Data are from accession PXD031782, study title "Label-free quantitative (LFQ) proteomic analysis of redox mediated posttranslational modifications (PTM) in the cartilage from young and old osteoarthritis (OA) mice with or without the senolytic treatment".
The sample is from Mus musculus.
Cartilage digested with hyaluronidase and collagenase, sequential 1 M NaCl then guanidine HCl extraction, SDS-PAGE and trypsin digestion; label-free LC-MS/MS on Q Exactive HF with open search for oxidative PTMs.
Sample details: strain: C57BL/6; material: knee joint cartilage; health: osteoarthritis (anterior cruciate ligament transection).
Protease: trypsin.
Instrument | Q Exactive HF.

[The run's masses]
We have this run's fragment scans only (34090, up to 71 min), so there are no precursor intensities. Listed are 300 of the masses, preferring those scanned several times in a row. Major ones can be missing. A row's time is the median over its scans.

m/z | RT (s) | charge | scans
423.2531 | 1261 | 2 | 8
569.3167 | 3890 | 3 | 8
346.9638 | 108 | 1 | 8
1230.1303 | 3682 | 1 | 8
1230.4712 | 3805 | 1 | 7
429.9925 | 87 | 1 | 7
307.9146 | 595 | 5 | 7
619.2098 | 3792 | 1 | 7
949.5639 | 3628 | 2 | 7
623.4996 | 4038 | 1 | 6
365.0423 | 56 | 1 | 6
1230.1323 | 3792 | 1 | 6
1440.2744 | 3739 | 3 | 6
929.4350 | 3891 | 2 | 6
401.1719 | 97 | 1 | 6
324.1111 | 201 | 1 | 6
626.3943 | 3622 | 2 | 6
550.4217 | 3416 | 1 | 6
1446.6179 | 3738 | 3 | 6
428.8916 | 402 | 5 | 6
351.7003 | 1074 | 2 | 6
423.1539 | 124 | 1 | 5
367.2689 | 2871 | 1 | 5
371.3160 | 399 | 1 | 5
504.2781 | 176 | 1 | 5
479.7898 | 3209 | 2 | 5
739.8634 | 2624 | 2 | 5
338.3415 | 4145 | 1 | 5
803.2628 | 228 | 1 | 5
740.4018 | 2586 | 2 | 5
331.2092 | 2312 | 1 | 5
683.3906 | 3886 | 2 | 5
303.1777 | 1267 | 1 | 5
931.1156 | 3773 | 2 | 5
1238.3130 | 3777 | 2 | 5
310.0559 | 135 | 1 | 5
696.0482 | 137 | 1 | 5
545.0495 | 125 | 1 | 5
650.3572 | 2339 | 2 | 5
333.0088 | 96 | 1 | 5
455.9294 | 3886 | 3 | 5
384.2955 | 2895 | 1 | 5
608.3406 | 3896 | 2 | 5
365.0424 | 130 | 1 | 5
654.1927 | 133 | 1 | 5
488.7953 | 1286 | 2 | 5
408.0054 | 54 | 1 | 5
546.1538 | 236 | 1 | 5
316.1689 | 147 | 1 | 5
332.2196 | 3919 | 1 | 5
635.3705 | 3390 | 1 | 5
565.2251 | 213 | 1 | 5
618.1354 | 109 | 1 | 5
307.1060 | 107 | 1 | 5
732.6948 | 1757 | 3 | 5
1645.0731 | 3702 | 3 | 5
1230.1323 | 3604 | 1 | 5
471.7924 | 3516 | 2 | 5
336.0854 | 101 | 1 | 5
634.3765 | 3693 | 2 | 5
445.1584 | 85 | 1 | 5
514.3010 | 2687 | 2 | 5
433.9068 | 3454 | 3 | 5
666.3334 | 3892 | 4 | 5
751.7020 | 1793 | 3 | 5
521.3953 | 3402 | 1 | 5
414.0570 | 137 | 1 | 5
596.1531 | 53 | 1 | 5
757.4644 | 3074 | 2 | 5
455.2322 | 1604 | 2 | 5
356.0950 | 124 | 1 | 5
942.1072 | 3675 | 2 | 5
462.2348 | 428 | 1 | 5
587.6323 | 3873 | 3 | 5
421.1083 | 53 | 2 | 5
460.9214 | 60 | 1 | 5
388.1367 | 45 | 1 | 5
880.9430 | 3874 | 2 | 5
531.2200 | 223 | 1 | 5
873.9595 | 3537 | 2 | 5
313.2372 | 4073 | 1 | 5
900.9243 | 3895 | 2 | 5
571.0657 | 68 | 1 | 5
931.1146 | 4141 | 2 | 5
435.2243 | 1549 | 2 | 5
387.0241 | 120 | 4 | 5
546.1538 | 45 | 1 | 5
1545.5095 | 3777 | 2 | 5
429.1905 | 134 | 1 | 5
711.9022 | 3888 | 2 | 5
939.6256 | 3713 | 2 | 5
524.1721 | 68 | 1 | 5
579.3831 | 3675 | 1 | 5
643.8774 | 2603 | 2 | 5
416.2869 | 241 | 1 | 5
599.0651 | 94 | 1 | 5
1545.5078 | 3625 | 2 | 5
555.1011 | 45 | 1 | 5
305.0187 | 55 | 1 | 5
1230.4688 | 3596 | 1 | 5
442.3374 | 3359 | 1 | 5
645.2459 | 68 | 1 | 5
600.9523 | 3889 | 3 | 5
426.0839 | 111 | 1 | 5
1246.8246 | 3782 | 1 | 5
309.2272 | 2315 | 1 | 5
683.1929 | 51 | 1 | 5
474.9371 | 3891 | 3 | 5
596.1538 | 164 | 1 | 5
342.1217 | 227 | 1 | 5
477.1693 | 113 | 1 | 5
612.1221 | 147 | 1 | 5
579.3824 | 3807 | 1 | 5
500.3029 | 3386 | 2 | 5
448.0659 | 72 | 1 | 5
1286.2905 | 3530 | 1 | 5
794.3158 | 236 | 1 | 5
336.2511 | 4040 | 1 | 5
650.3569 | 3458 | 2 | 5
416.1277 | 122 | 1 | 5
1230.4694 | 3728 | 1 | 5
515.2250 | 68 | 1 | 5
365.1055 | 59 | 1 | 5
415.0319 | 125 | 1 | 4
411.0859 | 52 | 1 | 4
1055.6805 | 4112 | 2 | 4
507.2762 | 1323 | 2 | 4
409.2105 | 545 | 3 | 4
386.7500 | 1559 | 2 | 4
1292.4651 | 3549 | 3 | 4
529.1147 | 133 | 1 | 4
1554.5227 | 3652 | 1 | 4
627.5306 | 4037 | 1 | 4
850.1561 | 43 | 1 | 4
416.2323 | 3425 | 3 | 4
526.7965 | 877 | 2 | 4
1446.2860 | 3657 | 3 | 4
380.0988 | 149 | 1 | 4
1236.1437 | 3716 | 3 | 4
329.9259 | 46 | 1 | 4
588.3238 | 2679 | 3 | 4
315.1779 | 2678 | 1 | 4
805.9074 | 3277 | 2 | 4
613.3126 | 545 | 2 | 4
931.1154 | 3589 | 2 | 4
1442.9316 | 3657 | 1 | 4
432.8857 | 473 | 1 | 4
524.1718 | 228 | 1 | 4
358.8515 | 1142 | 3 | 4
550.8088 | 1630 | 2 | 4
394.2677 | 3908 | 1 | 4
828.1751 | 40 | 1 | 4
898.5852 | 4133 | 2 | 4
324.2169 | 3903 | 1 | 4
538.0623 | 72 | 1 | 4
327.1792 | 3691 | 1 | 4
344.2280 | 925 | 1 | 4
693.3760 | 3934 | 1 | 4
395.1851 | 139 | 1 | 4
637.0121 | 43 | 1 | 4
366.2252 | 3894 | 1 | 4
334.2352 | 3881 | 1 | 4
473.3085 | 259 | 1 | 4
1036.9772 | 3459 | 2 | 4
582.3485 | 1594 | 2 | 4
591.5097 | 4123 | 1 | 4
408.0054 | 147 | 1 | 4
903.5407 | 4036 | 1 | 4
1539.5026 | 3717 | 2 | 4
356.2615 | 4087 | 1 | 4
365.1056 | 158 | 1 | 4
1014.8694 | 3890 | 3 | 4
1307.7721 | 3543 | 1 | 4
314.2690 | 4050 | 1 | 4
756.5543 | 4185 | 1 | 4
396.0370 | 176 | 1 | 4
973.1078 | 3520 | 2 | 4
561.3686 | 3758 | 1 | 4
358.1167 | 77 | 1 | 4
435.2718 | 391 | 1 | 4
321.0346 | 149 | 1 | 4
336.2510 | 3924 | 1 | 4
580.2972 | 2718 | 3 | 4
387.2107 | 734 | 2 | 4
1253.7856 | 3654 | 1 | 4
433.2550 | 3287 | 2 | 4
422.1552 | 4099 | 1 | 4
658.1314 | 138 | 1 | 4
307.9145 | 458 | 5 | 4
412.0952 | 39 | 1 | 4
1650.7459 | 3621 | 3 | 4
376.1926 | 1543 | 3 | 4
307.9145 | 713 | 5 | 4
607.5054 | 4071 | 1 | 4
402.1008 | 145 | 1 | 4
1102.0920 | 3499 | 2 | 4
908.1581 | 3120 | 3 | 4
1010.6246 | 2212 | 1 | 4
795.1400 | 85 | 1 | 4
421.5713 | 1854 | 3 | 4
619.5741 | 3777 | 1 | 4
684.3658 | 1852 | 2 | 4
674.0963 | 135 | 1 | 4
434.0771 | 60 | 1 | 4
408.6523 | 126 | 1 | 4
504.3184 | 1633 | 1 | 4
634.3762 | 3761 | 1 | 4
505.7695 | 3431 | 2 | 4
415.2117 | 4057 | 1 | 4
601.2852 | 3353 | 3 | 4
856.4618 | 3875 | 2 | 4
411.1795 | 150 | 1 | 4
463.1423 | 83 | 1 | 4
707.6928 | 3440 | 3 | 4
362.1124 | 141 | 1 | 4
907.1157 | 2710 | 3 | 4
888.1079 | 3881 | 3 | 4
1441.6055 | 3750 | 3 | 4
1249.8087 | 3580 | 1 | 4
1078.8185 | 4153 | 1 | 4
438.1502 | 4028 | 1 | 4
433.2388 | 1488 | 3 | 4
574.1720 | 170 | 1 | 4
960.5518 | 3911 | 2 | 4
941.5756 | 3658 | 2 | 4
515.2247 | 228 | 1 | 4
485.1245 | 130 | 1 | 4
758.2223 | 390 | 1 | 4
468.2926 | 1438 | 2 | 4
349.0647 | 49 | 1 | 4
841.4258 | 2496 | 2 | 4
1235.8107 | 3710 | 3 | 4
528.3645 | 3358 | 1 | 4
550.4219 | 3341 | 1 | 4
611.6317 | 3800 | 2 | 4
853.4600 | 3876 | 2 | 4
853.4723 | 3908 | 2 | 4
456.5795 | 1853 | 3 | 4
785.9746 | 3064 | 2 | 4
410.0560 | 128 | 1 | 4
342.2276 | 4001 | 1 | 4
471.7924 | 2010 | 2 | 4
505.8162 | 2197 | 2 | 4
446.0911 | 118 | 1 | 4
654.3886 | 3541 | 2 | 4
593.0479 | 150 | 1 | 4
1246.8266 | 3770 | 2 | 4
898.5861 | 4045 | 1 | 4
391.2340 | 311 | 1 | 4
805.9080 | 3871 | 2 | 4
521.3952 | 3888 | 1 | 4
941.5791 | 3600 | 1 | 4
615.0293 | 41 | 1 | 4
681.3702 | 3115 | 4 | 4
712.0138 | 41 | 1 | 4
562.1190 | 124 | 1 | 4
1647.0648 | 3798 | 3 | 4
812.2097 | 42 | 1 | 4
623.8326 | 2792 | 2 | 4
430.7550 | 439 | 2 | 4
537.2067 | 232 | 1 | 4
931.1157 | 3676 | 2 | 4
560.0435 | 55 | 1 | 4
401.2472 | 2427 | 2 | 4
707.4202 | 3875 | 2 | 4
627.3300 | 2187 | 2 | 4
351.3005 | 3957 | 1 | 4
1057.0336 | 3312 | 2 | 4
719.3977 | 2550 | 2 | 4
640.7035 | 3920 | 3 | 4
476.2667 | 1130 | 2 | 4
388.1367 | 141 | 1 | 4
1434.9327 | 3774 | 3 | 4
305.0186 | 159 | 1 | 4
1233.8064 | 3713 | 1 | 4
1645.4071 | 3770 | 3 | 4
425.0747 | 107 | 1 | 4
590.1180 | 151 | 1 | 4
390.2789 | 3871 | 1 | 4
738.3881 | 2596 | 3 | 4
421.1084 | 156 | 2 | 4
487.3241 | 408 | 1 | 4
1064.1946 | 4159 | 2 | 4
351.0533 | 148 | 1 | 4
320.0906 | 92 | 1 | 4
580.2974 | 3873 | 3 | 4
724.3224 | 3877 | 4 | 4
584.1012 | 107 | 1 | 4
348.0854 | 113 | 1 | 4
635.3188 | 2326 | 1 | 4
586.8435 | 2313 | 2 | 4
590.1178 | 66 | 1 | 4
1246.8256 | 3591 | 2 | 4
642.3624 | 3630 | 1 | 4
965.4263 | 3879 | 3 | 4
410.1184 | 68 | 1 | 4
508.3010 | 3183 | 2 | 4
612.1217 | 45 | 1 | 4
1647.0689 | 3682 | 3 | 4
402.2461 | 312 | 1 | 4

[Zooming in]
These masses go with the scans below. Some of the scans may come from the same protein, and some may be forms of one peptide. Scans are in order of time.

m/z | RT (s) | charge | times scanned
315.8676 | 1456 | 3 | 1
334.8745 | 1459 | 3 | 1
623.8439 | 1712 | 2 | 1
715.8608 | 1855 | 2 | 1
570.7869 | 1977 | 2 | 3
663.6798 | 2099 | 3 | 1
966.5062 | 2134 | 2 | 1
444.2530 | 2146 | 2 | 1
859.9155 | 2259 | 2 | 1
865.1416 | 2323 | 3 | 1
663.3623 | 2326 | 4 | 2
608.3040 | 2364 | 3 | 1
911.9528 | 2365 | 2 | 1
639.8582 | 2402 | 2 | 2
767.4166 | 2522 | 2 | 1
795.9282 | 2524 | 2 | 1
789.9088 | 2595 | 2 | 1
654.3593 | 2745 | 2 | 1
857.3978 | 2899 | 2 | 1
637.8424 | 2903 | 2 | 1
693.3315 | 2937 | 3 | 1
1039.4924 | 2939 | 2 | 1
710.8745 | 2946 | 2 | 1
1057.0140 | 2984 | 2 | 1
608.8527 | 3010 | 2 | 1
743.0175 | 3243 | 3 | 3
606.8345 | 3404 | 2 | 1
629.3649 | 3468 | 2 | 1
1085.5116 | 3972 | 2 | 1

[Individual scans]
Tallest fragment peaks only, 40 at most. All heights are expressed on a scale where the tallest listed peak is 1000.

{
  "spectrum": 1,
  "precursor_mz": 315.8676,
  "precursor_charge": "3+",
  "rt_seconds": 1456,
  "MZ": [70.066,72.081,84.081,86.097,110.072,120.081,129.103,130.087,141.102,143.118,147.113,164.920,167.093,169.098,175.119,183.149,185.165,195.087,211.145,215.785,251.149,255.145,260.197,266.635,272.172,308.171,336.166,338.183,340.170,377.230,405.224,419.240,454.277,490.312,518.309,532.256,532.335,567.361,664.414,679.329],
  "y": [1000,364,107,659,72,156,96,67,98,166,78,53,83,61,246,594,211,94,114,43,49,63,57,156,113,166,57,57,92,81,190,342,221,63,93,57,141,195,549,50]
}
Interpretation: APLPLGHIK
Confidence: 99%
Could also be: none found
Protein: Leukotriene A-4 hydrolase (Lta4h, P24527)
Marked peaks: 70.066 -> immonium P, 84.081 -> immonium K-NH3, 86.097 -> immonium L/I, 110.072 -> immonium H, 129.103 -> y1-H2O+, 130.087 -> y1-NH3+, 141.102 -> a2+, 147.113 -> y1+, 167.093 -> internal-GH-CO, 169.098 -> b2+, 183.149 -> internal-PL-CO, 195.087 -> internal-GH, 211.145 -> internal-PL, 251.149 -> internal-HI, 260.197 -> y2+, 308.171 -> internal-LGH, 405.224 -> internal-PLGH, 454.277 -> y4+, 518.309 -> internal-PLGHI, 567.361 -> y5+, 664.414 -> y6+

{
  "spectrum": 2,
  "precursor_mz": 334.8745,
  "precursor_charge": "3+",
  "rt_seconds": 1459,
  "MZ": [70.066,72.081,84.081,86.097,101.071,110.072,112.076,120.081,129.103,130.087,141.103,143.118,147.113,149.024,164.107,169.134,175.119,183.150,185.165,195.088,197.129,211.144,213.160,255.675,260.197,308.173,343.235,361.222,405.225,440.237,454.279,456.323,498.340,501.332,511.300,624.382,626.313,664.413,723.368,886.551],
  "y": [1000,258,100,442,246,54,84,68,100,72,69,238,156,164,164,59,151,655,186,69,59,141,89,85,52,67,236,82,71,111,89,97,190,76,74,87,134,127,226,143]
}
Against scan 1, this peptide measures about 57.02 Da heavier. Shared peaks include scan 1's y1+ and y2+. Shifted by that mass: scan 1's y4+ to 511.300, y5+ to 624.382.
Interpretation: APLPLGH[Carbamidomethyl]IK
Confidence: 75%
Could also be: none found
Protein: Leukotriene A-4 hydrolase (Lta4h, P24527), if the peptide is right
Marked peaks: 70.066 -> immonium P, 84.081 -> immonium K-NH3, 86.097 -> immonium L/I, 110.072 -> immonium H, 129.103 -> y1-H2O+, 130.087 -> y1-NH3+, 141.103 -> a2+, 147.113 -> y1+, 260.197 -> y2+, 361.222 -> y6++, 454.279 -> y3+, 511.300 -> y4+, 624.382 -> y5+

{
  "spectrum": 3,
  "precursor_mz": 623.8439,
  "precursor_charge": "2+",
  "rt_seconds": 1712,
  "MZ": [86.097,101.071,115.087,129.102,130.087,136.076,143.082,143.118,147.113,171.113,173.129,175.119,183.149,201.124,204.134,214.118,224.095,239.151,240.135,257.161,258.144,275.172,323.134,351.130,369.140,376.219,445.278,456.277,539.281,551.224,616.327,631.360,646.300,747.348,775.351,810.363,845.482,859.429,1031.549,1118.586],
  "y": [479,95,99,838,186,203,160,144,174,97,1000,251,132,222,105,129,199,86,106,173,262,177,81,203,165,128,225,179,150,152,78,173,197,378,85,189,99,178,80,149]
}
Interpretation: KSADTLWGIQK
Confidence: 99%
Could also be: none found
Protein: L-lactate dehydrogenase A chain (Ldha, P06151)
Marked peaks: 86.097 -> immonium L/I, 101.071 -> immonium Q, 129.102 -> y1-H2O+, 130.087 -> y1-NH3+, 147.113 -> y1+, 257.161 -> y2-H2O+, 258.144 -> y2-NH3+, 275.172 -> y2+, 445.278 -> y4+, 616.327 -> b6+, 631.360 -> y5+, 845.482 -> y7+, 859.429 -> b8+, 1031.549 -> y9+, 1118.586 -> y10+

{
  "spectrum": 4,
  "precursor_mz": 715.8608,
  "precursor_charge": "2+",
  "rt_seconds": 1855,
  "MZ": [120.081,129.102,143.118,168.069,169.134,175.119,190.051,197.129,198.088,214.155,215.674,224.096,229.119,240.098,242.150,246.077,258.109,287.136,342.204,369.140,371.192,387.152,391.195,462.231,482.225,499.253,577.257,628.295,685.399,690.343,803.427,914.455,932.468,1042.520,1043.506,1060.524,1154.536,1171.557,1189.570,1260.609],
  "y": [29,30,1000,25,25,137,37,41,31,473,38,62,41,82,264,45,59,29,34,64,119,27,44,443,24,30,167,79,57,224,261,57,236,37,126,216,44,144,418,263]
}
Interpretation: [Carbamidomethyl]-IAEQELLDASER
Confidence: 75%
Could also be: none found
Protein: Myosin-1 (Myh1, Q5SX40) (or a close relative), if the peptide is right
Marked peaks: 143.118 -> a1+, 175.119 -> y1+, 214.155 -> a2+, 229.119 -> internal-LD, 240.098 -> internal-EQ-H2O, 242.150 -> b2+, 258.109 -> internal-EQ, 287.136 -> y2-NH3+, 342.204 -> internal-LLD, 369.140 -> internal-EQE-H2O, 371.192 -> b3+, 387.152 -> internal-EQE, 391.195 -> y3+, 462.231 -> y4+, 482.225 -> b4-NH3+, 499.253 -> b4+, 577.257 -> y5+, 628.295 -> b5+, 690.343 -> y6+, 803.427 -> y7+, 914.455 -> y8-H2O+, 932.468 -> y8+, 1042.520 -> y9-H2O+, 1043.506 -> y9-NH3+, 1060.524 -> y9+, 1171.557 -> y10-H2O+, 1189.570 -> y10+, 1260.609 -> y11+

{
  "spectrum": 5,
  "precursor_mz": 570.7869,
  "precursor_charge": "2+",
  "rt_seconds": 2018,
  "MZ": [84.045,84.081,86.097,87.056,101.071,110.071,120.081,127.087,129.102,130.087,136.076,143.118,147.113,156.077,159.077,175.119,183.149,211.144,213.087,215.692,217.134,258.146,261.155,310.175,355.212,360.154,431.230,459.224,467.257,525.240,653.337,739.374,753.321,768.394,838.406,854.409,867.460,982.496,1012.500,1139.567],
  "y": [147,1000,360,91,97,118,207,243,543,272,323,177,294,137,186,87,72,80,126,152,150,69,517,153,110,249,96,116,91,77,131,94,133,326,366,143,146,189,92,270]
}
Interpretation: no peptide assigned

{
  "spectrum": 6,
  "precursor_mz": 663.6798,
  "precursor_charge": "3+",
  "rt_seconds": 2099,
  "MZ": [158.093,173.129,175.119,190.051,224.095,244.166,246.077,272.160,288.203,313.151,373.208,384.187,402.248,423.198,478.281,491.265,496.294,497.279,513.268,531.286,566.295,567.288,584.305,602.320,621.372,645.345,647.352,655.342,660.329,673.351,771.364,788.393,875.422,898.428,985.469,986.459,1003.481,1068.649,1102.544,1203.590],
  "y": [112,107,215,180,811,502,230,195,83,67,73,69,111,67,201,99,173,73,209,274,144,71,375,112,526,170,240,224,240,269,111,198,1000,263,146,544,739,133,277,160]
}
Interpretation: [Carbamidomethyl]-TLTGTAALTVQSQEENLR
Confidence: 65%
Could also be: none found
Protein: Leukotriene A-4 hydrolase (Lta4h, P24527), if the peptide is right
Marked peaks: 158.093 -> y1-NH3+, 175.119 -> y1+, 244.166 -> a2+, 272.160 -> b2+, 288.203 -> y2+, 373.208 -> b3+, 402.248 -> y3+, 513.268 -> b5-H2O+, 584.305 -> b6-H2O+, 602.320 -> b6+, 655.342 -> b7-H2O+, 660.329 -> y5+, 673.351 -> b7+, 771.364 -> y6-NH3+, 788.393 -> y6+, 875.422 -> y7+, 985.469 -> y8-H2O+, 986.459 -> y8-NH3+, 1003.481 -> y8+, 1102.544 -> y9+, 1203.590 -> y10+

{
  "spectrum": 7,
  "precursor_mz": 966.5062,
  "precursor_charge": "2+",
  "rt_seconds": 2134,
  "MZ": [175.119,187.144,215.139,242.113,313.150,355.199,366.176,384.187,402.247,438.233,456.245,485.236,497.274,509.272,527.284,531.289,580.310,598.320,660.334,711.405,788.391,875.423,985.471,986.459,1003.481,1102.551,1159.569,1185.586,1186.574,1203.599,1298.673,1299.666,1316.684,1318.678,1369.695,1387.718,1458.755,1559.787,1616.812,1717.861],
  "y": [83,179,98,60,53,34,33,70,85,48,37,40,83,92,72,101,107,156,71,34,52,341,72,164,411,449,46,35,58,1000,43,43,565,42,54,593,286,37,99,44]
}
Interpretation: TLTGTAALTVQSQEENLR
Confidence: 99%
Could also be: none found
Protein: Leukotriene A-4 hydrolase (Lta4h, P24527)
Marked peaks: 175.119 -> y1+, 187.144 -> a2+, 215.139 -> b2+, 355.199 -> b4-H2O+, 402.247 -> y3+, 456.245 -> b5-H2O+, 527.284 -> b6-H2O+, 531.289 -> y4+, 598.320 -> b7-H2O+, 660.334 -> y5+, 711.405 -> b8-H2O+, 788.391 -> y6+, 875.423 -> y7+, 985.471 -> y8-H2O+, 986.459 -> y8-NH3+, 1003.481 -> y8+, 1102.551 -> y9+, 1185.586 -> y10-H2O+, 1186.574 -> y10-NH3+, 1203.599 -> y10+, 1298.673 -> y11-H2O+, 1299.666 -> y11-NH3+, 1316.684 -> y11+, 1387.718 -> y12+, 1458.755 -> y13+, 1616.812 -> y15+, 1717.861 -> y16+

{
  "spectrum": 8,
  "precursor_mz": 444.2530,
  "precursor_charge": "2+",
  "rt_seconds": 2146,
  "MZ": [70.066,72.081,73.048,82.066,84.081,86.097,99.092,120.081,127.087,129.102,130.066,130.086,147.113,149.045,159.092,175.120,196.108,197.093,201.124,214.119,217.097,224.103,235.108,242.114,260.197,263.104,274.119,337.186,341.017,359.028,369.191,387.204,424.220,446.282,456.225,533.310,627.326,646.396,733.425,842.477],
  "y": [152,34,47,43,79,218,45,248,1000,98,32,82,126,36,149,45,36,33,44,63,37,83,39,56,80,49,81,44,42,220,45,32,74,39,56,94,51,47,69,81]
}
Interpretation: [Carbamidomethyl]-SPLSLWK
Confidence: 70%
Could also be: none found
Protein: Coiled-coil domain containing 196 (Ccdc196, A0A1B0GRJ3), if the peptide is right
Marked peaks: 70.066 -> immonium P, 84.081 -> immonium K-NH3, 86.097 -> immonium L/I, 129.102 -> y1-H2O+, 130.086 -> y1-NH3+, 147.113 -> y1+, 159.092 -> immonium W, 214.119 -> a2+, 224.103 -> b2-H2O+, 242.114 -> b2+, 337.186 -> b3-H2O+, 369.191 -> internal-SLW-H2O, 387.204 -> internal-SLW, 424.220 -> b4-H2O+, 446.282 -> y3+, 533.310 -> y4+, 646.396 -> y5+

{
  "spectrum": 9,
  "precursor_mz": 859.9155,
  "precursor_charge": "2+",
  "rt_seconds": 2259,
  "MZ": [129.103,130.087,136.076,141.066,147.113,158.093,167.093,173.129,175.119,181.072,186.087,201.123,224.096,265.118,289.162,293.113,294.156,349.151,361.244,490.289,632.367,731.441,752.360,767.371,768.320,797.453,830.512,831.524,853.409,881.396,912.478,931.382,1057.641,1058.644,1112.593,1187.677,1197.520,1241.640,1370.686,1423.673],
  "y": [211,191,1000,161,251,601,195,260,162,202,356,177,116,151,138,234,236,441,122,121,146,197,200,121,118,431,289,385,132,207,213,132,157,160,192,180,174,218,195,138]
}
Interpretation: NAYEESLDH[Carbamidomethyl]LETLK
Confidence: 70%
Could also be: none found
Protein: Myosin-1 (Myh1, Q5SX40), if the peptide is right
Marked peaks: 129.103 -> y1-H2O+, 130.087 -> y1-NH3+, 136.076 -> immonium Y, 147.113 -> y1+, 158.093 -> a2+, 173.129 -> internal-SL-CO, 186.087 -> b2+, 201.123 -> internal-SL, 265.118 -> internal-YE-CO, 293.113 -> internal-YE, 349.151 -> b3+, 361.244 -> y3+, 490.289 -> y4+, 767.371 -> y12++, 797.453 -> y6+, 912.478 -> y7+, 1112.593 -> y9+, 1241.640 -> y10+, 1370.686 -> y11+

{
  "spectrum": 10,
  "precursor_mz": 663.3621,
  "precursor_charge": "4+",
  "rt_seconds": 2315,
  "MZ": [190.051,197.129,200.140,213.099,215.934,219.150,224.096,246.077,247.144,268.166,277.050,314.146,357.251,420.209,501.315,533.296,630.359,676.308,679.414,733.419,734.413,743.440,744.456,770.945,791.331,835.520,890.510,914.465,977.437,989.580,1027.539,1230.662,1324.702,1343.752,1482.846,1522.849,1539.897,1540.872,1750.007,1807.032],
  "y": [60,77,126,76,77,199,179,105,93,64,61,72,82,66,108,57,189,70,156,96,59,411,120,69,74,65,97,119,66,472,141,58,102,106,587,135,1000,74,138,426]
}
Interpretation: GLLSSAEGEPAVPVLSNH[Carbamidomethyl]RPPQPLK
Confidence: 35%
Could also be: none found
Protein: Carbonic anhydrase 1 (Ca1, P13634), if the peptide is right
Marked peaks: 268.166 -> internal-PAV, 357.251 -> y3+, 679.414 -> y6+, 835.520 -> y7+, 1230.662 -> y10+, 1343.752 -> y11+, 1522.849 -> y13-NH3+, 1539.897 -> y13+, 1807.032 -> y16+

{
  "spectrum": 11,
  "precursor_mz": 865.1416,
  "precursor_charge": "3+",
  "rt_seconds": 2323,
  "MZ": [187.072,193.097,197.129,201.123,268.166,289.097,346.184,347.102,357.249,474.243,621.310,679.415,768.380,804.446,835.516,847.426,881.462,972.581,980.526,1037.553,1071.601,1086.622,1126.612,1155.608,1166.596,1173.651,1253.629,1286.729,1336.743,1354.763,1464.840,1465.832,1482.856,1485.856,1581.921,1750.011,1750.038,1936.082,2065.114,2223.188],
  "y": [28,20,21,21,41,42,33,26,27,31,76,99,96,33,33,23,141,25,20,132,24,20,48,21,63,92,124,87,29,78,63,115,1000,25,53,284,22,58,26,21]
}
Interpretation: GLLSSAEGEPAVPVLSNHRPPQPLK
Confidence: 99%
Could also be: none found
Protein: Carbonic anhydrase 1 (Ca1, P13634)
Marked peaks: 197.129 -> internal-VP, 201.123 -> internal-LS, 268.166 -> internal-PAV, 357.249 -> y3+, 679.415 -> y6+, 835.516 -> y7+, 972.581 -> y8+, 1086.622 -> y9+, 1155.608 -> y22++, 1173.651 -> y10+, 1286.729 -> y11+, 1464.840 -> y13-H2O+, 1465.832 -> y13-NH3+, 1482.856 -> y13+, 1581.921 -> y14+, 1750.011 -> y16+, 1936.082 -> y18+, 2065.114 -> y19+, 2223.188 -> y21+
Further peaks fit a co-eluting peptide: GEC[Carbamidomethyl]QSEGVLFFQGNR, 2+, precursor 864.40. Ions: 187.072 -> b2+, 346.184 -> y3+, 347.102 -> b3+, 474.243 -> y4+, 621.310 -> y5+, 768.380 -> y6+, 881.462 -> y7+, 980.526 -> y8+, 1037.553 -> y9+, 1166.596 -> y10+, 1253.629 -> y11+

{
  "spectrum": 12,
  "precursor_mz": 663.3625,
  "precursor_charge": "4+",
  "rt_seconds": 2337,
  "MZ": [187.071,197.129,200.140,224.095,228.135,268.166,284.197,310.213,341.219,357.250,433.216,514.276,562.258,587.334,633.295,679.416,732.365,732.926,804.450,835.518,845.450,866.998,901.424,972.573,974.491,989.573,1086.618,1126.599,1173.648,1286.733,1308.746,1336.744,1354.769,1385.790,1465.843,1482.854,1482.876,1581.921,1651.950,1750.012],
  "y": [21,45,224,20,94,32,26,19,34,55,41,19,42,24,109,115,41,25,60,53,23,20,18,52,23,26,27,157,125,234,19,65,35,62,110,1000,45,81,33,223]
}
Compared with scan 11, this peptide measures about 57.02 Da heavier. The peaks in common include that scan's y7+, y8+, y9+, y10+, y11+, y13+, y14+ and y16+.
Interpretation: [Carbamidomethyl]-GLLSSAEGEPAVPVLSNHRPPQPLK
Confidence: 70%
Could also be: none found
Protein: Carbonic anhydrase 1 (Ca1, P13634), if the peptide is right
Marked peaks: 187.071 -> internal-EG, 197.129 -> internal-VP, 200.140 -> a2+, 228.135 -> b2+, 268.166 -> internal-PAV, 310.213 -> internal-PVL, 341.219 -> b3+, 357.250 -> y3+, 587.334 -> y10++, 679.416 -> y6+, 732.926 -> y13-H2O++, 835.518 -> y7+, 866.998 -> y16-NH3++, 901.424 -> b9+, 972.573 -> y8+, 1086.618 -> y9+, 1173.648 -> y10+, 1286.733 -> y11+, 1385.790 -> y12+, 1482.854 -> y13+, 1581.921 -> y14+, 1750.012 -> y16+

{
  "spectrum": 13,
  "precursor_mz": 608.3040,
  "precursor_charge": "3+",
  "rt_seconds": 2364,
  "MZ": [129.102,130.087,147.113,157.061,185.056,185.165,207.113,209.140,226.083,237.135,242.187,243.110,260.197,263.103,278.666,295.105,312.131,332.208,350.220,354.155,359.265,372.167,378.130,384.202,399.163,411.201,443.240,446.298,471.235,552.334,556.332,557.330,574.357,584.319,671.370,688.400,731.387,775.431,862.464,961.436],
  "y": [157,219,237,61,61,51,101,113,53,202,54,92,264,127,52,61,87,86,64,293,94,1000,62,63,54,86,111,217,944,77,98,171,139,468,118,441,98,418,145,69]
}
Interpretation: SFHVIFDDSSNQSVLK
Confidence: 99%
Could also be: none found
Protein: Carbonic anhydrase 1 (Ca1, P13634)
Marked peaks: 129.102 -> y1-H2O+, 130.087 -> y1-NH3+, 147.113 -> y1+, 207.113 -> a2+, 209.140 -> internal-HV-CO, 237.135 -> internal-HV, 242.187 -> y2-H2O+, 243.110 -> internal-NQ, 260.197 -> y2+, 263.103 -> internal-FD, 350.220 -> internal-HVI, 354.155 -> b3-H2O+, 359.265 -> y3+, 372.167 -> b3+, 378.130 -> internal-FDD, 384.202 -> internal-FHV, 443.240 -> a4+, 446.298 -> y4+, 471.235 -> b4+, 557.330 -> y5-NH3+, 574.357 -> y5+, 584.319 -> b5+, 671.370 -> y6-NH3+, 688.400 -> y6+, 731.387 -> b6+, 775.431 -> y7+, 862.464 -> y8+, 961.436 -> b8+

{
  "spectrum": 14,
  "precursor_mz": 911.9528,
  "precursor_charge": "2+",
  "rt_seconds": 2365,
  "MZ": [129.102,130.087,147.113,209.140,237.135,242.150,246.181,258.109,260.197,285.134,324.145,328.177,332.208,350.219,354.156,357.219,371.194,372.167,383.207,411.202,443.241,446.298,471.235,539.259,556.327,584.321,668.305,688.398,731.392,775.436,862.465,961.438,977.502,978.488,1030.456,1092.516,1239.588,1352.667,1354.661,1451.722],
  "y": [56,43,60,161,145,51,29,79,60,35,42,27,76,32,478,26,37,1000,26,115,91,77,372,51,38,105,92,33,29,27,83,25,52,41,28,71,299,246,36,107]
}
Same neutral mass as scan 13, in a different charge state and at about the same time. Shared peaks include scan 13's b6+, b8+, y1+, y2+, y4+, y6+, y7+ and y8+.
Interpretation: SFHVIFDDSSNQSVLK
Confidence: 99%
Could also be: none found
Protein: Carbonic anhydrase 1 (Ca1, P13634)
Marked peaks: 129.102 -> y1-H2O+, 130.087 -> y1-NH3+, 147.113 -> y1+, 209.140 -> internal-HV-CO, 237.135 -> internal-HV, 260.197 -> y2+, 285.134 -> internal-FH, 350.219 -> internal-HVI, 354.156 -> b3-H2O+, 372.167 -> b3+, 443.241 -> a4+, 446.298 -> y4+, 471.235 -> b4+, 556.327 -> a5+, 584.321 -> b5+, 688.398 -> y6+, 731.392 -> b6+, 775.436 -> y7+, 862.465 -> y8+, 961.438 -> b8+, 977.502 -> y9+, 1030.456 -> b9-H2O+, 1092.516 -> y10+, 1239.588 -> y11+, 1352.667 -> y12+, 1451.722 -> y13+

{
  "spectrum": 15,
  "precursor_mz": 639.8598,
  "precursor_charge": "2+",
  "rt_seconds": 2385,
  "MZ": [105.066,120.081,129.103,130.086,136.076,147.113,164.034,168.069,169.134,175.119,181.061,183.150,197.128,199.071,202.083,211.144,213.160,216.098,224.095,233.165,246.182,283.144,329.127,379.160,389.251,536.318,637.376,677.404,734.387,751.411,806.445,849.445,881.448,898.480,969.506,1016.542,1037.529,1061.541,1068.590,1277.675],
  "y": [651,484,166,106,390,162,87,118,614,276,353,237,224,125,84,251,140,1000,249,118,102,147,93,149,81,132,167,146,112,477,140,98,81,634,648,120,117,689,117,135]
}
Interpretation: LPVYEGNFIVK
Confidence: 99%
Could also be: none found
Protein: Lysosomal alpha-mannosidase (Man2b1, O09159)
Marked peaks: 120.081 -> immonium F, 129.103 -> y1-H2O+, 130.086 -> y1-NH3+, 136.076 -> immonium Y, 147.113 -> y1+, 183.150 -> a2+, 211.144 -> b2+, 246.182 -> y2+, 677.404 -> y6+, 806.445 -> y7+, 969.506 -> y8+, 1068.590 -> y9+

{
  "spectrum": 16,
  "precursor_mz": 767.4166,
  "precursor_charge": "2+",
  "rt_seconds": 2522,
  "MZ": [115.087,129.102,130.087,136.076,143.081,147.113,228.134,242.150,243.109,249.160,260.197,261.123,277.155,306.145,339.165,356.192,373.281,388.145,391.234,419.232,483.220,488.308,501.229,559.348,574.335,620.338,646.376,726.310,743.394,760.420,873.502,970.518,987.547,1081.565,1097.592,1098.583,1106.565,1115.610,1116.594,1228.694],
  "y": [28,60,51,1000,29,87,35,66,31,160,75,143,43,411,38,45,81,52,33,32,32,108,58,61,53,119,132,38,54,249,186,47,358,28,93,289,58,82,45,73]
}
Interpretation: AAYLQNLNSADLLK
Confidence: 99%
Could also be: none found
Protein: Myosin-1 (Myh1, Q5SX40)
Marked peaks: 115.087 -> a2+, 129.102 -> y1-H2O+, 130.087 -> y1-NH3+, 136.076 -> immonium Y, 143.081 -> b2+, 147.113 -> y1+, 228.134 -> internal-NL, 242.150 -> internal-LQ, 243.109 -> internal-QN, 249.160 -> internal-YL-CO, 260.197 -> y2+, 277.155 -> internal-YL, 306.145 -> b3+, 356.192 -> internal-LQN, 373.281 -> y3+, 388.145 -> internal-NSAD, 391.234 -> a4+, 419.232 -> b4+, 488.308 -> y4+, 559.348 -> y5+, 646.376 -> y6+, 743.394 -> y7-NH3+, 760.420 -> y7+, 873.502 -> y8+, 970.518 -> y9-NH3+, 987.547 -> y9+, 1097.592 -> y10-H2O+, 1098.583 -> y10-NH3+, 1115.610 -> y10+, 1228.694 -> y11+

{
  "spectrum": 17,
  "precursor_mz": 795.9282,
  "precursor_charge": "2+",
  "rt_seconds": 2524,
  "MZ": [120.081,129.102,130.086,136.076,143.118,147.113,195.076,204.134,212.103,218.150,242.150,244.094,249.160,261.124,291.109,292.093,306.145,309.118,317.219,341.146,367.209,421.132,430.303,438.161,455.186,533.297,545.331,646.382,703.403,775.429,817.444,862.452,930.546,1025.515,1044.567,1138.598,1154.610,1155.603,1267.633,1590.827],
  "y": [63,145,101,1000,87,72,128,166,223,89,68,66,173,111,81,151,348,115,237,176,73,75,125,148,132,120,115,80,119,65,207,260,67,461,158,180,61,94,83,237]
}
Interpretation: none found

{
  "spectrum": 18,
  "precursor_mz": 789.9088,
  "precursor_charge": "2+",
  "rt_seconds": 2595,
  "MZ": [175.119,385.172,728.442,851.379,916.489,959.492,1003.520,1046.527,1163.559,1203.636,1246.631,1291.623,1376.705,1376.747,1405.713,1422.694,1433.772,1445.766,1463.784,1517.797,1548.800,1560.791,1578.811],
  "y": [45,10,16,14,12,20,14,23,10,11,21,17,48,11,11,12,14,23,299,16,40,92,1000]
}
Interpretation: DSISLSPEQLAQLR plus a sodium ion in place of a proton (+21.982 Da), site not determined
Confidence: 40%
Could also be: none found
Protein: Carbonic anhydrase 1 (Ca1, P13634), if the peptide is right
Marked peaks: 175.119 -> y1+, 385.172 -> b4-H2O+, 728.442 -> y6+, 851.379 -> b8+, 959.492 -> y8-NH3+, 1046.527 -> y9-NH3+, 1163.559 -> b11+, 1246.631 -> y11-NH3+, 1291.623 -> b12+, 1376.747 -> y12+, 1445.766 -> y13-H2O+, 1463.784 -> y13+, 1578.811 -> parent+

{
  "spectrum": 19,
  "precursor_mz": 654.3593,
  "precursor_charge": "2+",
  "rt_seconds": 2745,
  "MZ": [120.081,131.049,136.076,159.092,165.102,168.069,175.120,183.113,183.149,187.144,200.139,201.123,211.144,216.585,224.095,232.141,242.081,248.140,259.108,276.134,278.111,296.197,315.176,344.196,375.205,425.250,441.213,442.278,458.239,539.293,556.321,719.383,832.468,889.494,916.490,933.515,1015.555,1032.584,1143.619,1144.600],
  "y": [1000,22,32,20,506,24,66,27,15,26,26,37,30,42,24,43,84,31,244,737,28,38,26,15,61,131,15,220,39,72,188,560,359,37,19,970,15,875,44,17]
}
Interpretation: FQVTLYNPLGR
Confidence: 99%
Could also be: none found
Protein: Lysosomal alpha-mannosidase (Man2b1, O09159)
Marked peaks: 120.081 -> immonium F, 136.076 -> immonium Y, 175.120 -> y1+, 183.113 -> internal-VT-H2O, 183.149 -> internal-PL-CO, 201.123 -> internal-VT, 211.144 -> internal-PL, 232.141 -> y2+, 248.140 -> a2+, 259.108 -> b2-NH3+, 276.134 -> b2+, 278.111 -> internal-YN, 375.205 -> b3+, 425.250 -> y4-NH3+, 442.278 -> y4+, 458.239 -> b4-H2O+, 539.293 -> y5-NH3+, 556.321 -> y5+, 719.383 -> y6+, 832.468 -> y7+, 916.490 -> y8-NH3+, 933.515 -> y8+, 1015.555 -> y9-NH3+, 1032.584 -> y9+, 1143.619 -> y10-NH3+

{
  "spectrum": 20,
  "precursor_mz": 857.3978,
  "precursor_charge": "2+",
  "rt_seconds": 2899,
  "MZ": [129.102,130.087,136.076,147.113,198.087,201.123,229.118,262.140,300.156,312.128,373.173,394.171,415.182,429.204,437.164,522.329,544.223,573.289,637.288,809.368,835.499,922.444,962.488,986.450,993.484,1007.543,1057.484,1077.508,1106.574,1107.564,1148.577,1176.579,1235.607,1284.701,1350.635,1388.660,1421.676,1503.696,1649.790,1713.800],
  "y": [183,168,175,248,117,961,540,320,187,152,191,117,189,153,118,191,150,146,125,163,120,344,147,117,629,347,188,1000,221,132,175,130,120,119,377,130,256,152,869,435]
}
Interpretation: DLADELALVDVM[Oxidation]EDK with a sodium ion in place of a proton (+21.982 Da); the site is not settled
Confidence: 90%
Could also be: none found
Protein: L-lactate dehydrogenase A chain (Ldha, P06151)
Marked peaks: 129.102 -> y1-H2O+, 130.087 -> y1-NH3+, 147.113 -> y1+, 201.123 -> a2+, 229.118 -> b2+, 262.140 -> y2+, 300.156 -> b3+, 373.173 -> y3-H2O+, 415.182 -> b4+, 544.223 -> b5+, 573.289 -> y5-CH4SO+, 637.288 -> y5+, 809.368 -> y7-CH4SO+, 922.444 -> y8-CH4SO+, 986.450 -> y8+, 993.484 -> y9-CH4SO+, 1057.484 -> y9+, 1077.508 -> b10+, 1106.574 -> y10-CH4SO+, 1148.577 -> a11+, 1176.579 -> b11+, 1235.607 -> y11-CH4SO+, 1350.635 -> y12-CH4SO+, 1388.660 -> b13-CH4SO+, 1421.676 -> y13-CH4SO+

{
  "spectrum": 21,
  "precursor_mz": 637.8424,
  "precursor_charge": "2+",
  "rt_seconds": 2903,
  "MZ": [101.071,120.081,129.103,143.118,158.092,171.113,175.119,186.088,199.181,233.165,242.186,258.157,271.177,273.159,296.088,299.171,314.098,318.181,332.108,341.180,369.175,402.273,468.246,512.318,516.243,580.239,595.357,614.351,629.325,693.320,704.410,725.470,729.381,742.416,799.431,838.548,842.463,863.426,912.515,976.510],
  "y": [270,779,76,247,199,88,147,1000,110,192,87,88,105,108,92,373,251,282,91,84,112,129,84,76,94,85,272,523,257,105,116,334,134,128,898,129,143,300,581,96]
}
Interpretation: [Carbamidomethyl]-AGLLGLLEEM[Oxidation]R
Confidence: 70%
Could also be: none found
Protein: Myosin-1 (Myh1, Q5SX40) (or a close relative), if the peptide is right
Marked peaks: 101.071 -> a1+, 158.092 -> a2+, 175.119 -> y1+, 186.088 -> b2+, 258.157 -> y2-CH4SO+, 271.177 -> a3+, 299.171 -> b3+, 516.243 -> y4-CH4SO+, 580.239 -> y4+, 629.325 -> parent-NH3++, 693.320 -> y5+, 799.431 -> y7-CH4SO+, 863.426 -> y7+, 912.515 -> y8-CH4SO+, 976.510 -> y8+

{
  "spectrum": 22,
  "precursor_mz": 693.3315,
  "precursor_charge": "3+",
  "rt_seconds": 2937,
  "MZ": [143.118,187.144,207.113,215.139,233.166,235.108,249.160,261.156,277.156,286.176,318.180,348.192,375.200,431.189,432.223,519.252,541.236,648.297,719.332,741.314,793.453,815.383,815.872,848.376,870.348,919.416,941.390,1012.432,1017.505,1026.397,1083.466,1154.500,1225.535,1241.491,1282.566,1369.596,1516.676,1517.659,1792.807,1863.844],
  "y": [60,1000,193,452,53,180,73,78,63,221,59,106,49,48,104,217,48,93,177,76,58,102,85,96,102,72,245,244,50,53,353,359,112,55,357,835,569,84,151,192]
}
Interpretation: TLAYLFSGAAAAAEAESGGGGGK, carrying a sodium ion in place of a proton (+21.982 Da) at an undetermined site
Confidence: 90%
Could also be: none found
Protein: Myosin-1 (Myh1, Q5SX40)
Marked peaks: 187.144 -> a2+, 207.113 -> internal-AY-CO, 215.139 -> b2+, 235.108 -> internal-AY, 249.160 -> internal-YL-CO, 261.156 -> y3+, 277.156 -> internal-YL, 286.176 -> b3+, 318.180 -> y4+, 348.192 -> internal-LAY, 375.200 -> y5+, 432.223 -> y6+, 519.252 -> y7+, 648.297 -> y8+, 719.332 -> y9+, 815.383 -> y19++, 870.348 -> y10+, 941.390 -> y11+, 1012.432 -> y12+, 1083.466 -> y13+, 1154.500 -> y14+, 1225.535 -> y15+, 1282.566 -> y16+, 1369.596 -> y17+, 1516.676 -> y18+, 1792.807 -> y20+, 1863.844 -> y21+

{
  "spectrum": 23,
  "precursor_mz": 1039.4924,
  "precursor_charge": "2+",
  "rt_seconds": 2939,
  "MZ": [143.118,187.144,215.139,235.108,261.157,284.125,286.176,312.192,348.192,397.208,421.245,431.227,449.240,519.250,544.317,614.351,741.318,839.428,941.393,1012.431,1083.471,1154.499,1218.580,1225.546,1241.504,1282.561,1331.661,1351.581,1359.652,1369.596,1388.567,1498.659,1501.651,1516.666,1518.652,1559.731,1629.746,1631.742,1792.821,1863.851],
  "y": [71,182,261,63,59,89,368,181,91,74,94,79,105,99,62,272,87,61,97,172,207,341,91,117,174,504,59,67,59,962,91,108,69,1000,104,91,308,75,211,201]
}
Same neutral mass as scan 22, in a different charge state and at about the same time. Recurring here: that scan's y13+, y14+, y15+, y16+, y17+, y18+, y20+ and y21+.
Interpretation: TLAYLFSGAAAAAEAESGGGGGK + a sodium ion in place of a proton (+21.982 Da) (site open)
Confidence: 90%
Could also be: none found
Protein: Myosin-1 (Myh1, Q5SX40)
Marked peaks: 187.144 -> a2+, 215.139 -> b2+, 235.108 -> internal-AY, 261.157 -> y3+, 286.176 -> b3+, 348.192 -> internal-LAY, 421.245 -> a4+, 431.227 -> b4-H2O+, 449.240 -> b4+, 519.250 -> y7+, 544.317 -> b5-H2O+, 941.393 -> y11+, 1012.431 -> y12+, 1083.471 -> y13+, 1154.499 -> y14+, 1225.546 -> y15+, 1282.561 -> y16+, 1331.661 -> a14+, 1351.581 -> y17-H2O+, 1359.652 -> b14+, 1369.596 -> y17+, 1498.659 -> y18-H2O+, 1516.666 -> y18+, 1559.731 -> b16+, 1629.746 -> y19+, 1792.821 -> y20+, 1863.851 -> y21+

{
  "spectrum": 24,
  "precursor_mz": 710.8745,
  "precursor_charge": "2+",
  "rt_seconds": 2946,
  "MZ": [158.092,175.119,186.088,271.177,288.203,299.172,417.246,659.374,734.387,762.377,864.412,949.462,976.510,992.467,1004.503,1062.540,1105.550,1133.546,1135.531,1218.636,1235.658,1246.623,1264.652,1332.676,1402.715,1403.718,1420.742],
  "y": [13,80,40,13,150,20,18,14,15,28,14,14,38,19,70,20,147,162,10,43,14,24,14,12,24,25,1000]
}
Interpretation: ANLLQAEIEELR + a sodium ion in place of a proton (+21.982 Da) (site open)
Confidence: 90%
Could also be: none found
Protein: Myosin-1 (Myh1, Q5SX40) (or a close relative)
Marked peaks: 158.092 -> a2+, 175.119 -> y1+, 186.088 -> b2+, 271.177 -> a3+, 288.203 -> y2+, 299.172 -> b3+, 417.246 -> y3+, 659.374 -> y5+, 762.377 -> b7+, 864.412 -> y7-NH3+, 976.510 -> a9+, 992.467 -> y8-NH3+, 1004.503 -> b9+, 1105.550 -> y9-NH3+, 1133.546 -> b10+, 1218.636 -> y10-NH3+, 1235.658 -> y10+, 1246.623 -> b11+, 1332.676 -> y11-NH3+, 1420.742 -> parent+

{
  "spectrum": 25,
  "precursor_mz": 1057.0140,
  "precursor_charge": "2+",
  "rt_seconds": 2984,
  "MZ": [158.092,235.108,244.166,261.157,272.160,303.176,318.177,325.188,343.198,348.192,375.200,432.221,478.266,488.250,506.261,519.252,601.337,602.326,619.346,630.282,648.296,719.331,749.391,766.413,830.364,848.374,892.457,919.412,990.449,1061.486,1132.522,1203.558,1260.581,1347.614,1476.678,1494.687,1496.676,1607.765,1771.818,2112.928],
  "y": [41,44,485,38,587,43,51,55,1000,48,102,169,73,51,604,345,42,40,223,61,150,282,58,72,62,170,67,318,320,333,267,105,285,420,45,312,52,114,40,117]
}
Compared with scan 22, the neutral mass is about 35.04 Da heavier. The peaks in common include that scan's y3+, y4+, y5+, y6+, y7+, y8+ and y9+. Moved by the same mass: scan 22's y15+ to 1260.581 (y16+ here).
Interpretation: [Carbamidomethyl]-TLAYLFSGAAAAAEAESGGGGGK
Confidence: 65%
Could also be: none found
Protein: Myosin-1 (Myh1, Q5SX40), if the peptide is right
Marked peaks: 235.108 -> internal-AY, 244.166 -> a2+, 261.157 -> y3+, 272.160 -> b2+, 318.177 -> y4+, 325.188 -> b3-H2O+, 343.198 -> b3+, 348.192 -> internal-LAY, 375.200 -> y5+, 432.221 -> y6+, 478.266 -> a4+, 488.250 -> b4-H2O+, 506.261 -> b4+, 519.252 -> y7+, 601.337 -> b5-H2O+, 619.346 -> b5+, 630.282 -> y8-H2O+, 648.296 -> y8+, 719.331 -> y9+, 766.413 -> b6+, 830.364 -> y10-H2O+, 848.374 -> y10+, 892.457 -> b8-H2O+, 919.412 -> y11+, 990.449 -> y12+, 1061.486 -> y13+, 1132.522 -> y14+, 1203.558 -> y15+, 1260.581 -> y16+, 1347.614 -> y17+, 1476.678 -> y18-H2O+, 1494.687 -> y18+, 1607.765 -> y19+

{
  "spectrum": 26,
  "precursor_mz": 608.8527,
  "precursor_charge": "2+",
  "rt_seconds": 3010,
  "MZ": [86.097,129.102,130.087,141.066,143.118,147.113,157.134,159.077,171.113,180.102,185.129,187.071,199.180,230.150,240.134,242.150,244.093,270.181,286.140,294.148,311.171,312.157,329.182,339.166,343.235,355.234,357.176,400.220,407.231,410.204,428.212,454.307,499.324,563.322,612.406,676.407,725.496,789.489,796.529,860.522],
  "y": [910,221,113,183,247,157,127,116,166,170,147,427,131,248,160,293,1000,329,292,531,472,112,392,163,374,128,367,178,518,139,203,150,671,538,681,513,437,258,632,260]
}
Interpretation: ADGLAILGVLM[Oxidation]K
Confidence: 99%
Could also be: none found
Protein: Carbonic anhydrase 1 (Ca1, P13634)
Marked peaks: 86.097 -> immonium L/I, 129.102 -> y1-H2O+, 130.087 -> y1-NH3+, 143.118 -> internal-GL-CO, 147.113 -> y1+, 157.134 -> internal-LA-CO, 159.077 -> a2+, 171.113 -> internal-GL, 185.129 -> internal-LA, 187.071 -> b2+, 230.150 -> y2-CH4SO+, 242.150 -> internal-GLA, 244.093 -> b3+, 270.181 -> internal-LGV, 286.140 -> internal-DGL, 294.148 -> y2+, 329.182 -> a4+, 339.166 -> b4-H2O+, 343.235 -> y3-CH4SO+, 355.234 -> internal-GLAI, 357.176 -> b4+, 400.220 -> a5+, 407.231 -> y3+, 410.204 -> b5-H2O+, 428.212 -> b5+, 499.324 -> y5-CH4SO+, 563.322 -> y5+, 612.406 -> y6-CH4SO+, 676.407 -> y6+, 725.496 -> y7-CH4SO+, 789.489 -> y7+, 796.529 -> y8-CH4SO+, 860.522 -> y8+

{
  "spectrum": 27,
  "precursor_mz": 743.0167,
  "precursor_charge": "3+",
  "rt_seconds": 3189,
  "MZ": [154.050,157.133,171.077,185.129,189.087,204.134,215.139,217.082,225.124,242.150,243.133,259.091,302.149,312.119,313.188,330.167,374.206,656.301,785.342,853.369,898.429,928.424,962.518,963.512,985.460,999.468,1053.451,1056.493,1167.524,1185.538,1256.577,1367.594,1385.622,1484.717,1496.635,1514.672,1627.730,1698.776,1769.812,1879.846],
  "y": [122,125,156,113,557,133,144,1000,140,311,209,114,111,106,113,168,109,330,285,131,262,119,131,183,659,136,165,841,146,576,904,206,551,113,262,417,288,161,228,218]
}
Interpretation: SELQAALEEAEASLEH[Carbamidomethyl]EEGK
Confidence: 60%
Could also be: SELQAALEEAEASLEHE[Carbamidomethyl]EGK (5%); SELQAALEEAEASLEHEE[Carbamidomethyl]GK (5%)
Too few site-determining ions to place the modification firmly.
Protein: Myosin-1 (Myh1, Q5SX40), if the peptide is right
Marked peaks (best match): 157.133 -> internal-AL-CO, 185.129 -> internal-AL, 189.087 -> a2+, 204.134 -> y2+, 215.139 -> internal-EL-CO, 217.082 -> b2+, 225.124 -> internal-EL-H2O, 242.150 -> internal-LQ, 243.133 -> internal-EL, 259.091 -> internal-EE, 313.188 -> internal-LQA, 330.167 -> b3+, 656.301 -> y5+, 785.342 -> y6+, 898.429 -> y7+, 985.460 -> y8+, 1056.493 -> y9+, 1167.524 -> y10-H2O+, 1185.538 -> y10+, 1256.577 -> y11+, 1385.622 -> y12+, 1514.672 -> y13+, 1627.730 -> y14+, 1698.776 -> y15+, 1769.812 -> y16+

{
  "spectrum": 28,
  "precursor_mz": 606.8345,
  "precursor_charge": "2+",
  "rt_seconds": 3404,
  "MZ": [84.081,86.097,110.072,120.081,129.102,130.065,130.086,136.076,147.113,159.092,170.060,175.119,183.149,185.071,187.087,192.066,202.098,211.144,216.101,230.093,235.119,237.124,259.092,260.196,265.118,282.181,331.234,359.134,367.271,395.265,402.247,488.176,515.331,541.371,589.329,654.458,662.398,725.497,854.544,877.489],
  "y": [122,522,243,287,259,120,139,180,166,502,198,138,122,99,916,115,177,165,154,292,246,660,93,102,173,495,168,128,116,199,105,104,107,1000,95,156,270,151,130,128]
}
Interpretation: [Carbamyl]-WEEAIPLALK
Confidence: 85%
Could also be: none found
Protein: Leukotriene A-4 hydrolase (Lta4h, P24527)
Marked peaks: 84.081 -> immonium K-NH3, 86.097 -> immonium L/I, 129.102 -> y1-H2O+, 130.086 -> y1-NH3+, 147.113 -> y1+, 159.092 -> immonium W, 202.098 -> a1+, 230.093 -> b1+, 260.196 -> y2+, 282.181 -> internal-AIP, 331.234 -> y3+, 359.134 -> b2+, 395.265 -> internal-AIPL, 488.176 -> b3+, 541.371 -> y5+, 654.458 -> y6+, 725.497 -> y7+, 854.544 -> y8+

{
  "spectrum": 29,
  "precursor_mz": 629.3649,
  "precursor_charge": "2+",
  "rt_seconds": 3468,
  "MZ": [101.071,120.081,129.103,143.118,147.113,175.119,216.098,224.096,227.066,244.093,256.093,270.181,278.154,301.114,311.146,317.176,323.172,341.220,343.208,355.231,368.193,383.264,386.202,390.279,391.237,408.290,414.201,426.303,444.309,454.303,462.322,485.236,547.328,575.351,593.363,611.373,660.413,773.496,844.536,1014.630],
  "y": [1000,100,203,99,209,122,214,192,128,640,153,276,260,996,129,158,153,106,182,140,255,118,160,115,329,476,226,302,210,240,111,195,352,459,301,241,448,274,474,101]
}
Interpretation: [Carbamidomethyl]-ADGLAILGVLMK
Confidence: 70%
Could also be: none found
Protein: Carbonic anhydrase 1 (Ca1, P13634), if the peptide is right
Marked peaks: 101.071 -> a1+, 129.103 -> y1-H2O+, 147.113 -> y1+, 216.098 -> a2+, 244.093 -> b2+, 270.181 -> internal-LGV, 278.154 -> y2+, 301.114 -> b3+, 383.264 -> internal-ILGV, 386.202 -> a4+, 391.237 -> y3+, 414.201 -> b4+, 485.236 -> b5+, 547.328 -> y5+, 660.413 -> y6+, 773.496 -> y7+, 844.536 -> y8+, 1014.630 -> y10+

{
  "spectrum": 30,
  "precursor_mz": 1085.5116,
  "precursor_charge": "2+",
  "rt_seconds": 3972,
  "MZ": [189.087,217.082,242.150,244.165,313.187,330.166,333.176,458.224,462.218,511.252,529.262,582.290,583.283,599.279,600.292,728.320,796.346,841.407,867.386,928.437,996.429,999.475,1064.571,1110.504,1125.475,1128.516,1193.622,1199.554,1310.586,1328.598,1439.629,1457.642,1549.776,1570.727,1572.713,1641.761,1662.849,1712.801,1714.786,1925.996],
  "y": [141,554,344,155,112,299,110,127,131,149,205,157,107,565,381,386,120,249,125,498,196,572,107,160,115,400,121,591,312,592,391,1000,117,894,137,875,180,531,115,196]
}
Interpretation: SELQAALEEAEASLEHEEGK
Confidence: 99%
Could also be: none found
Protein: Myosin-1 (Myh1, Q5SX40)
Marked peaks: 189.087 -> a2+, 217.082 -> b2+, 242.150 -> internal-LQ, 313.187 -> internal-LQA, 330.166 -> b3+, 333.176 -> y3+, 458.224 -> b4+, 462.218 -> y4+, 511.252 -> b5-H2O+, 529.262 -> b5+, 582.290 -> b6-H2O+, 599.279 -> y5+, 728.320 -> y6+, 841.407 -> y7+, 928.437 -> y8+, 999.475 -> y9+, 1110.504 -> y10-H2O+, 1128.516 -> y10+, 1199.554 -> y11+, 1310.586 -> y12-H2O+, 1328.598 -> y12+, 1439.629 -> y13-H2O+, 1457.642 -> y13+, 1570.727 -> y14+, 1641.761 -> y15+, 1712.801 -> y16+

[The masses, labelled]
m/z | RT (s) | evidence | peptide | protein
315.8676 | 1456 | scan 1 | APLPLGHIK | Lta4h
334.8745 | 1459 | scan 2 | APLPLGH[Carbamidomethyl]IK (uncertain) | Lta4h, if the peptide is right
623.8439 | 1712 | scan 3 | KSADTLWGIQK | Ldha
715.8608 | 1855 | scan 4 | [Carbamidomethyl]-IAEQELLDASER (uncertain) | Myh1 (or a close relative), if the peptide is right
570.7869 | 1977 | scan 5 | unlabelled | -
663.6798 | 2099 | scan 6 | [Carbamidomethyl]-TLTGTAALTVQSQEENLR (uncertain) | Lta4h, if the peptide is right
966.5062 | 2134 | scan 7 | TLTGTAALTVQSQEENLR | Lta4h
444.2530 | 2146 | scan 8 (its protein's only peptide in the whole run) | [Carbamidomethyl]-SPLSLWK (uncertain) | Ccdc196, if the peptide is right (rests on one peptide)
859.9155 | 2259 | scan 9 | NAYEESLDH[Carbamidomethyl]LETLK (uncertain) | Myh1, if the peptide is right
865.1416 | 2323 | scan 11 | GLLSSAEGEPAVPVLSNHRPPQPLK | Ca1
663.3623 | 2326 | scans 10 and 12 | [Carbamidomethyl]-GLLSSAEGEPAVPVLSNHRPPQPLK (uncertain) | Ca1, if the peptide is right
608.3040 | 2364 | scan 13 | SFHVIFDDSSNQSVLK | Ca1
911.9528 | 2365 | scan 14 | SFHVIFDDSSNQSVLK | Ca1
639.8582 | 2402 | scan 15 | LPVYEGNFIVK | Man2b1
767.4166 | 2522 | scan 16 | AAYLQNLNSADLLK | Myh1
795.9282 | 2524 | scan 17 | unlabelled | -
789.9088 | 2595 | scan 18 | DSISLSPEQLAQLR and a sodium ion in place of a proton (+21.982 Da), position not fixed by the fragments (only a guess) | Ca1, if the peptide is right
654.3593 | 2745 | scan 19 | FQVTLYNPLGR | Man2b1
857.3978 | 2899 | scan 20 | DLADELALVDVM[Oxidation]EDK plus a sodium ion in place of a proton (+21.982 Da), site not determined | Ldha
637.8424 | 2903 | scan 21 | [Carbamidomethyl]-AGLLGLLEEM[Oxidation]R (uncertain) | Myh1 (or a close relative), if the peptide is right
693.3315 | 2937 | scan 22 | TLAYLFSGAAAAAEAESGGGGGK with a sodium ion in place of a proton (+21.982 Da) (unlocalised) | Myh1
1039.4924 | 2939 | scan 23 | TLAYLFSGAAAAAEAESGGGGGK plus a sodium ion in place of a proton (+21.982 Da), site not determined | Myh1
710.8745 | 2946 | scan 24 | ANLLQAEIEELR and a sodium ion in place of a proton (+21.982 Da), position not fixed by the fragments | Myh1 (or a close relative)
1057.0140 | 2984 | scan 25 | [Carbamidomethyl]-TLAYLFSGAAAAAEAESGGGGGK (uncertain) | Myh1, if the peptide is right
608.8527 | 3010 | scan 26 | ADGLAILGVLM[Oxidation]K | Ca1
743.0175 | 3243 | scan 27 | SELQAALEEAEASLEH[Carbamidomethyl]EEGK (uncertain) | Myh1, if the peptide is right
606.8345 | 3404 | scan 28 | [Carbamyl]-WEEAIPLALK | Lta4h
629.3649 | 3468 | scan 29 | [Carbamidomethyl]-ADGLAILGVLMK (uncertain) | Ca1, if the peptide is right
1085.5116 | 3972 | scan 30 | SELQAALEEAEASLEHEEGK | Myh1

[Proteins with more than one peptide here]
- Scans 1, 7 and 28: 3 peptides of Leukotriene A-4 hydrolase (Lta4h, P24527). These scans cover residues 34-51, 511-519 and 548-557 of its 611 residues. Scans 2 and 6 may belong here too.
- Scans 3 and 20: 2 peptides of L-lactate dehydrogenase A chain (Ldha, P06151). These scans cover residues 43-57 and 318-328 of its 332 residues.
- Scans 11, 13, 14 and 26: 3 peptides of Carbonic anhydrase 1 (Ca1, P13634). These scans cover residues 66-81, 139-150 and 229-253 of its 261 residues. Scans 10, 12, 18 and 29 may belong here too.
- Scans 15 and 19: 2 peptides of Lysosomal alpha-mannosidase (Man2b1, O09159). These scans cover residues 510-520 and 528-538 of its 1013 residues.
- Scans 16, 22, 23, 24 and 30: 4 peptides of Myosin-1 (Myh1, Q5SX40). These scans cover residues 387-400, 619-641, 1545-1564 and 1685-1696 of its 1942 residues. 1 of the peptides could also come from a close relative. Scans 4, 9, 21, 25 and 27 may belong here too.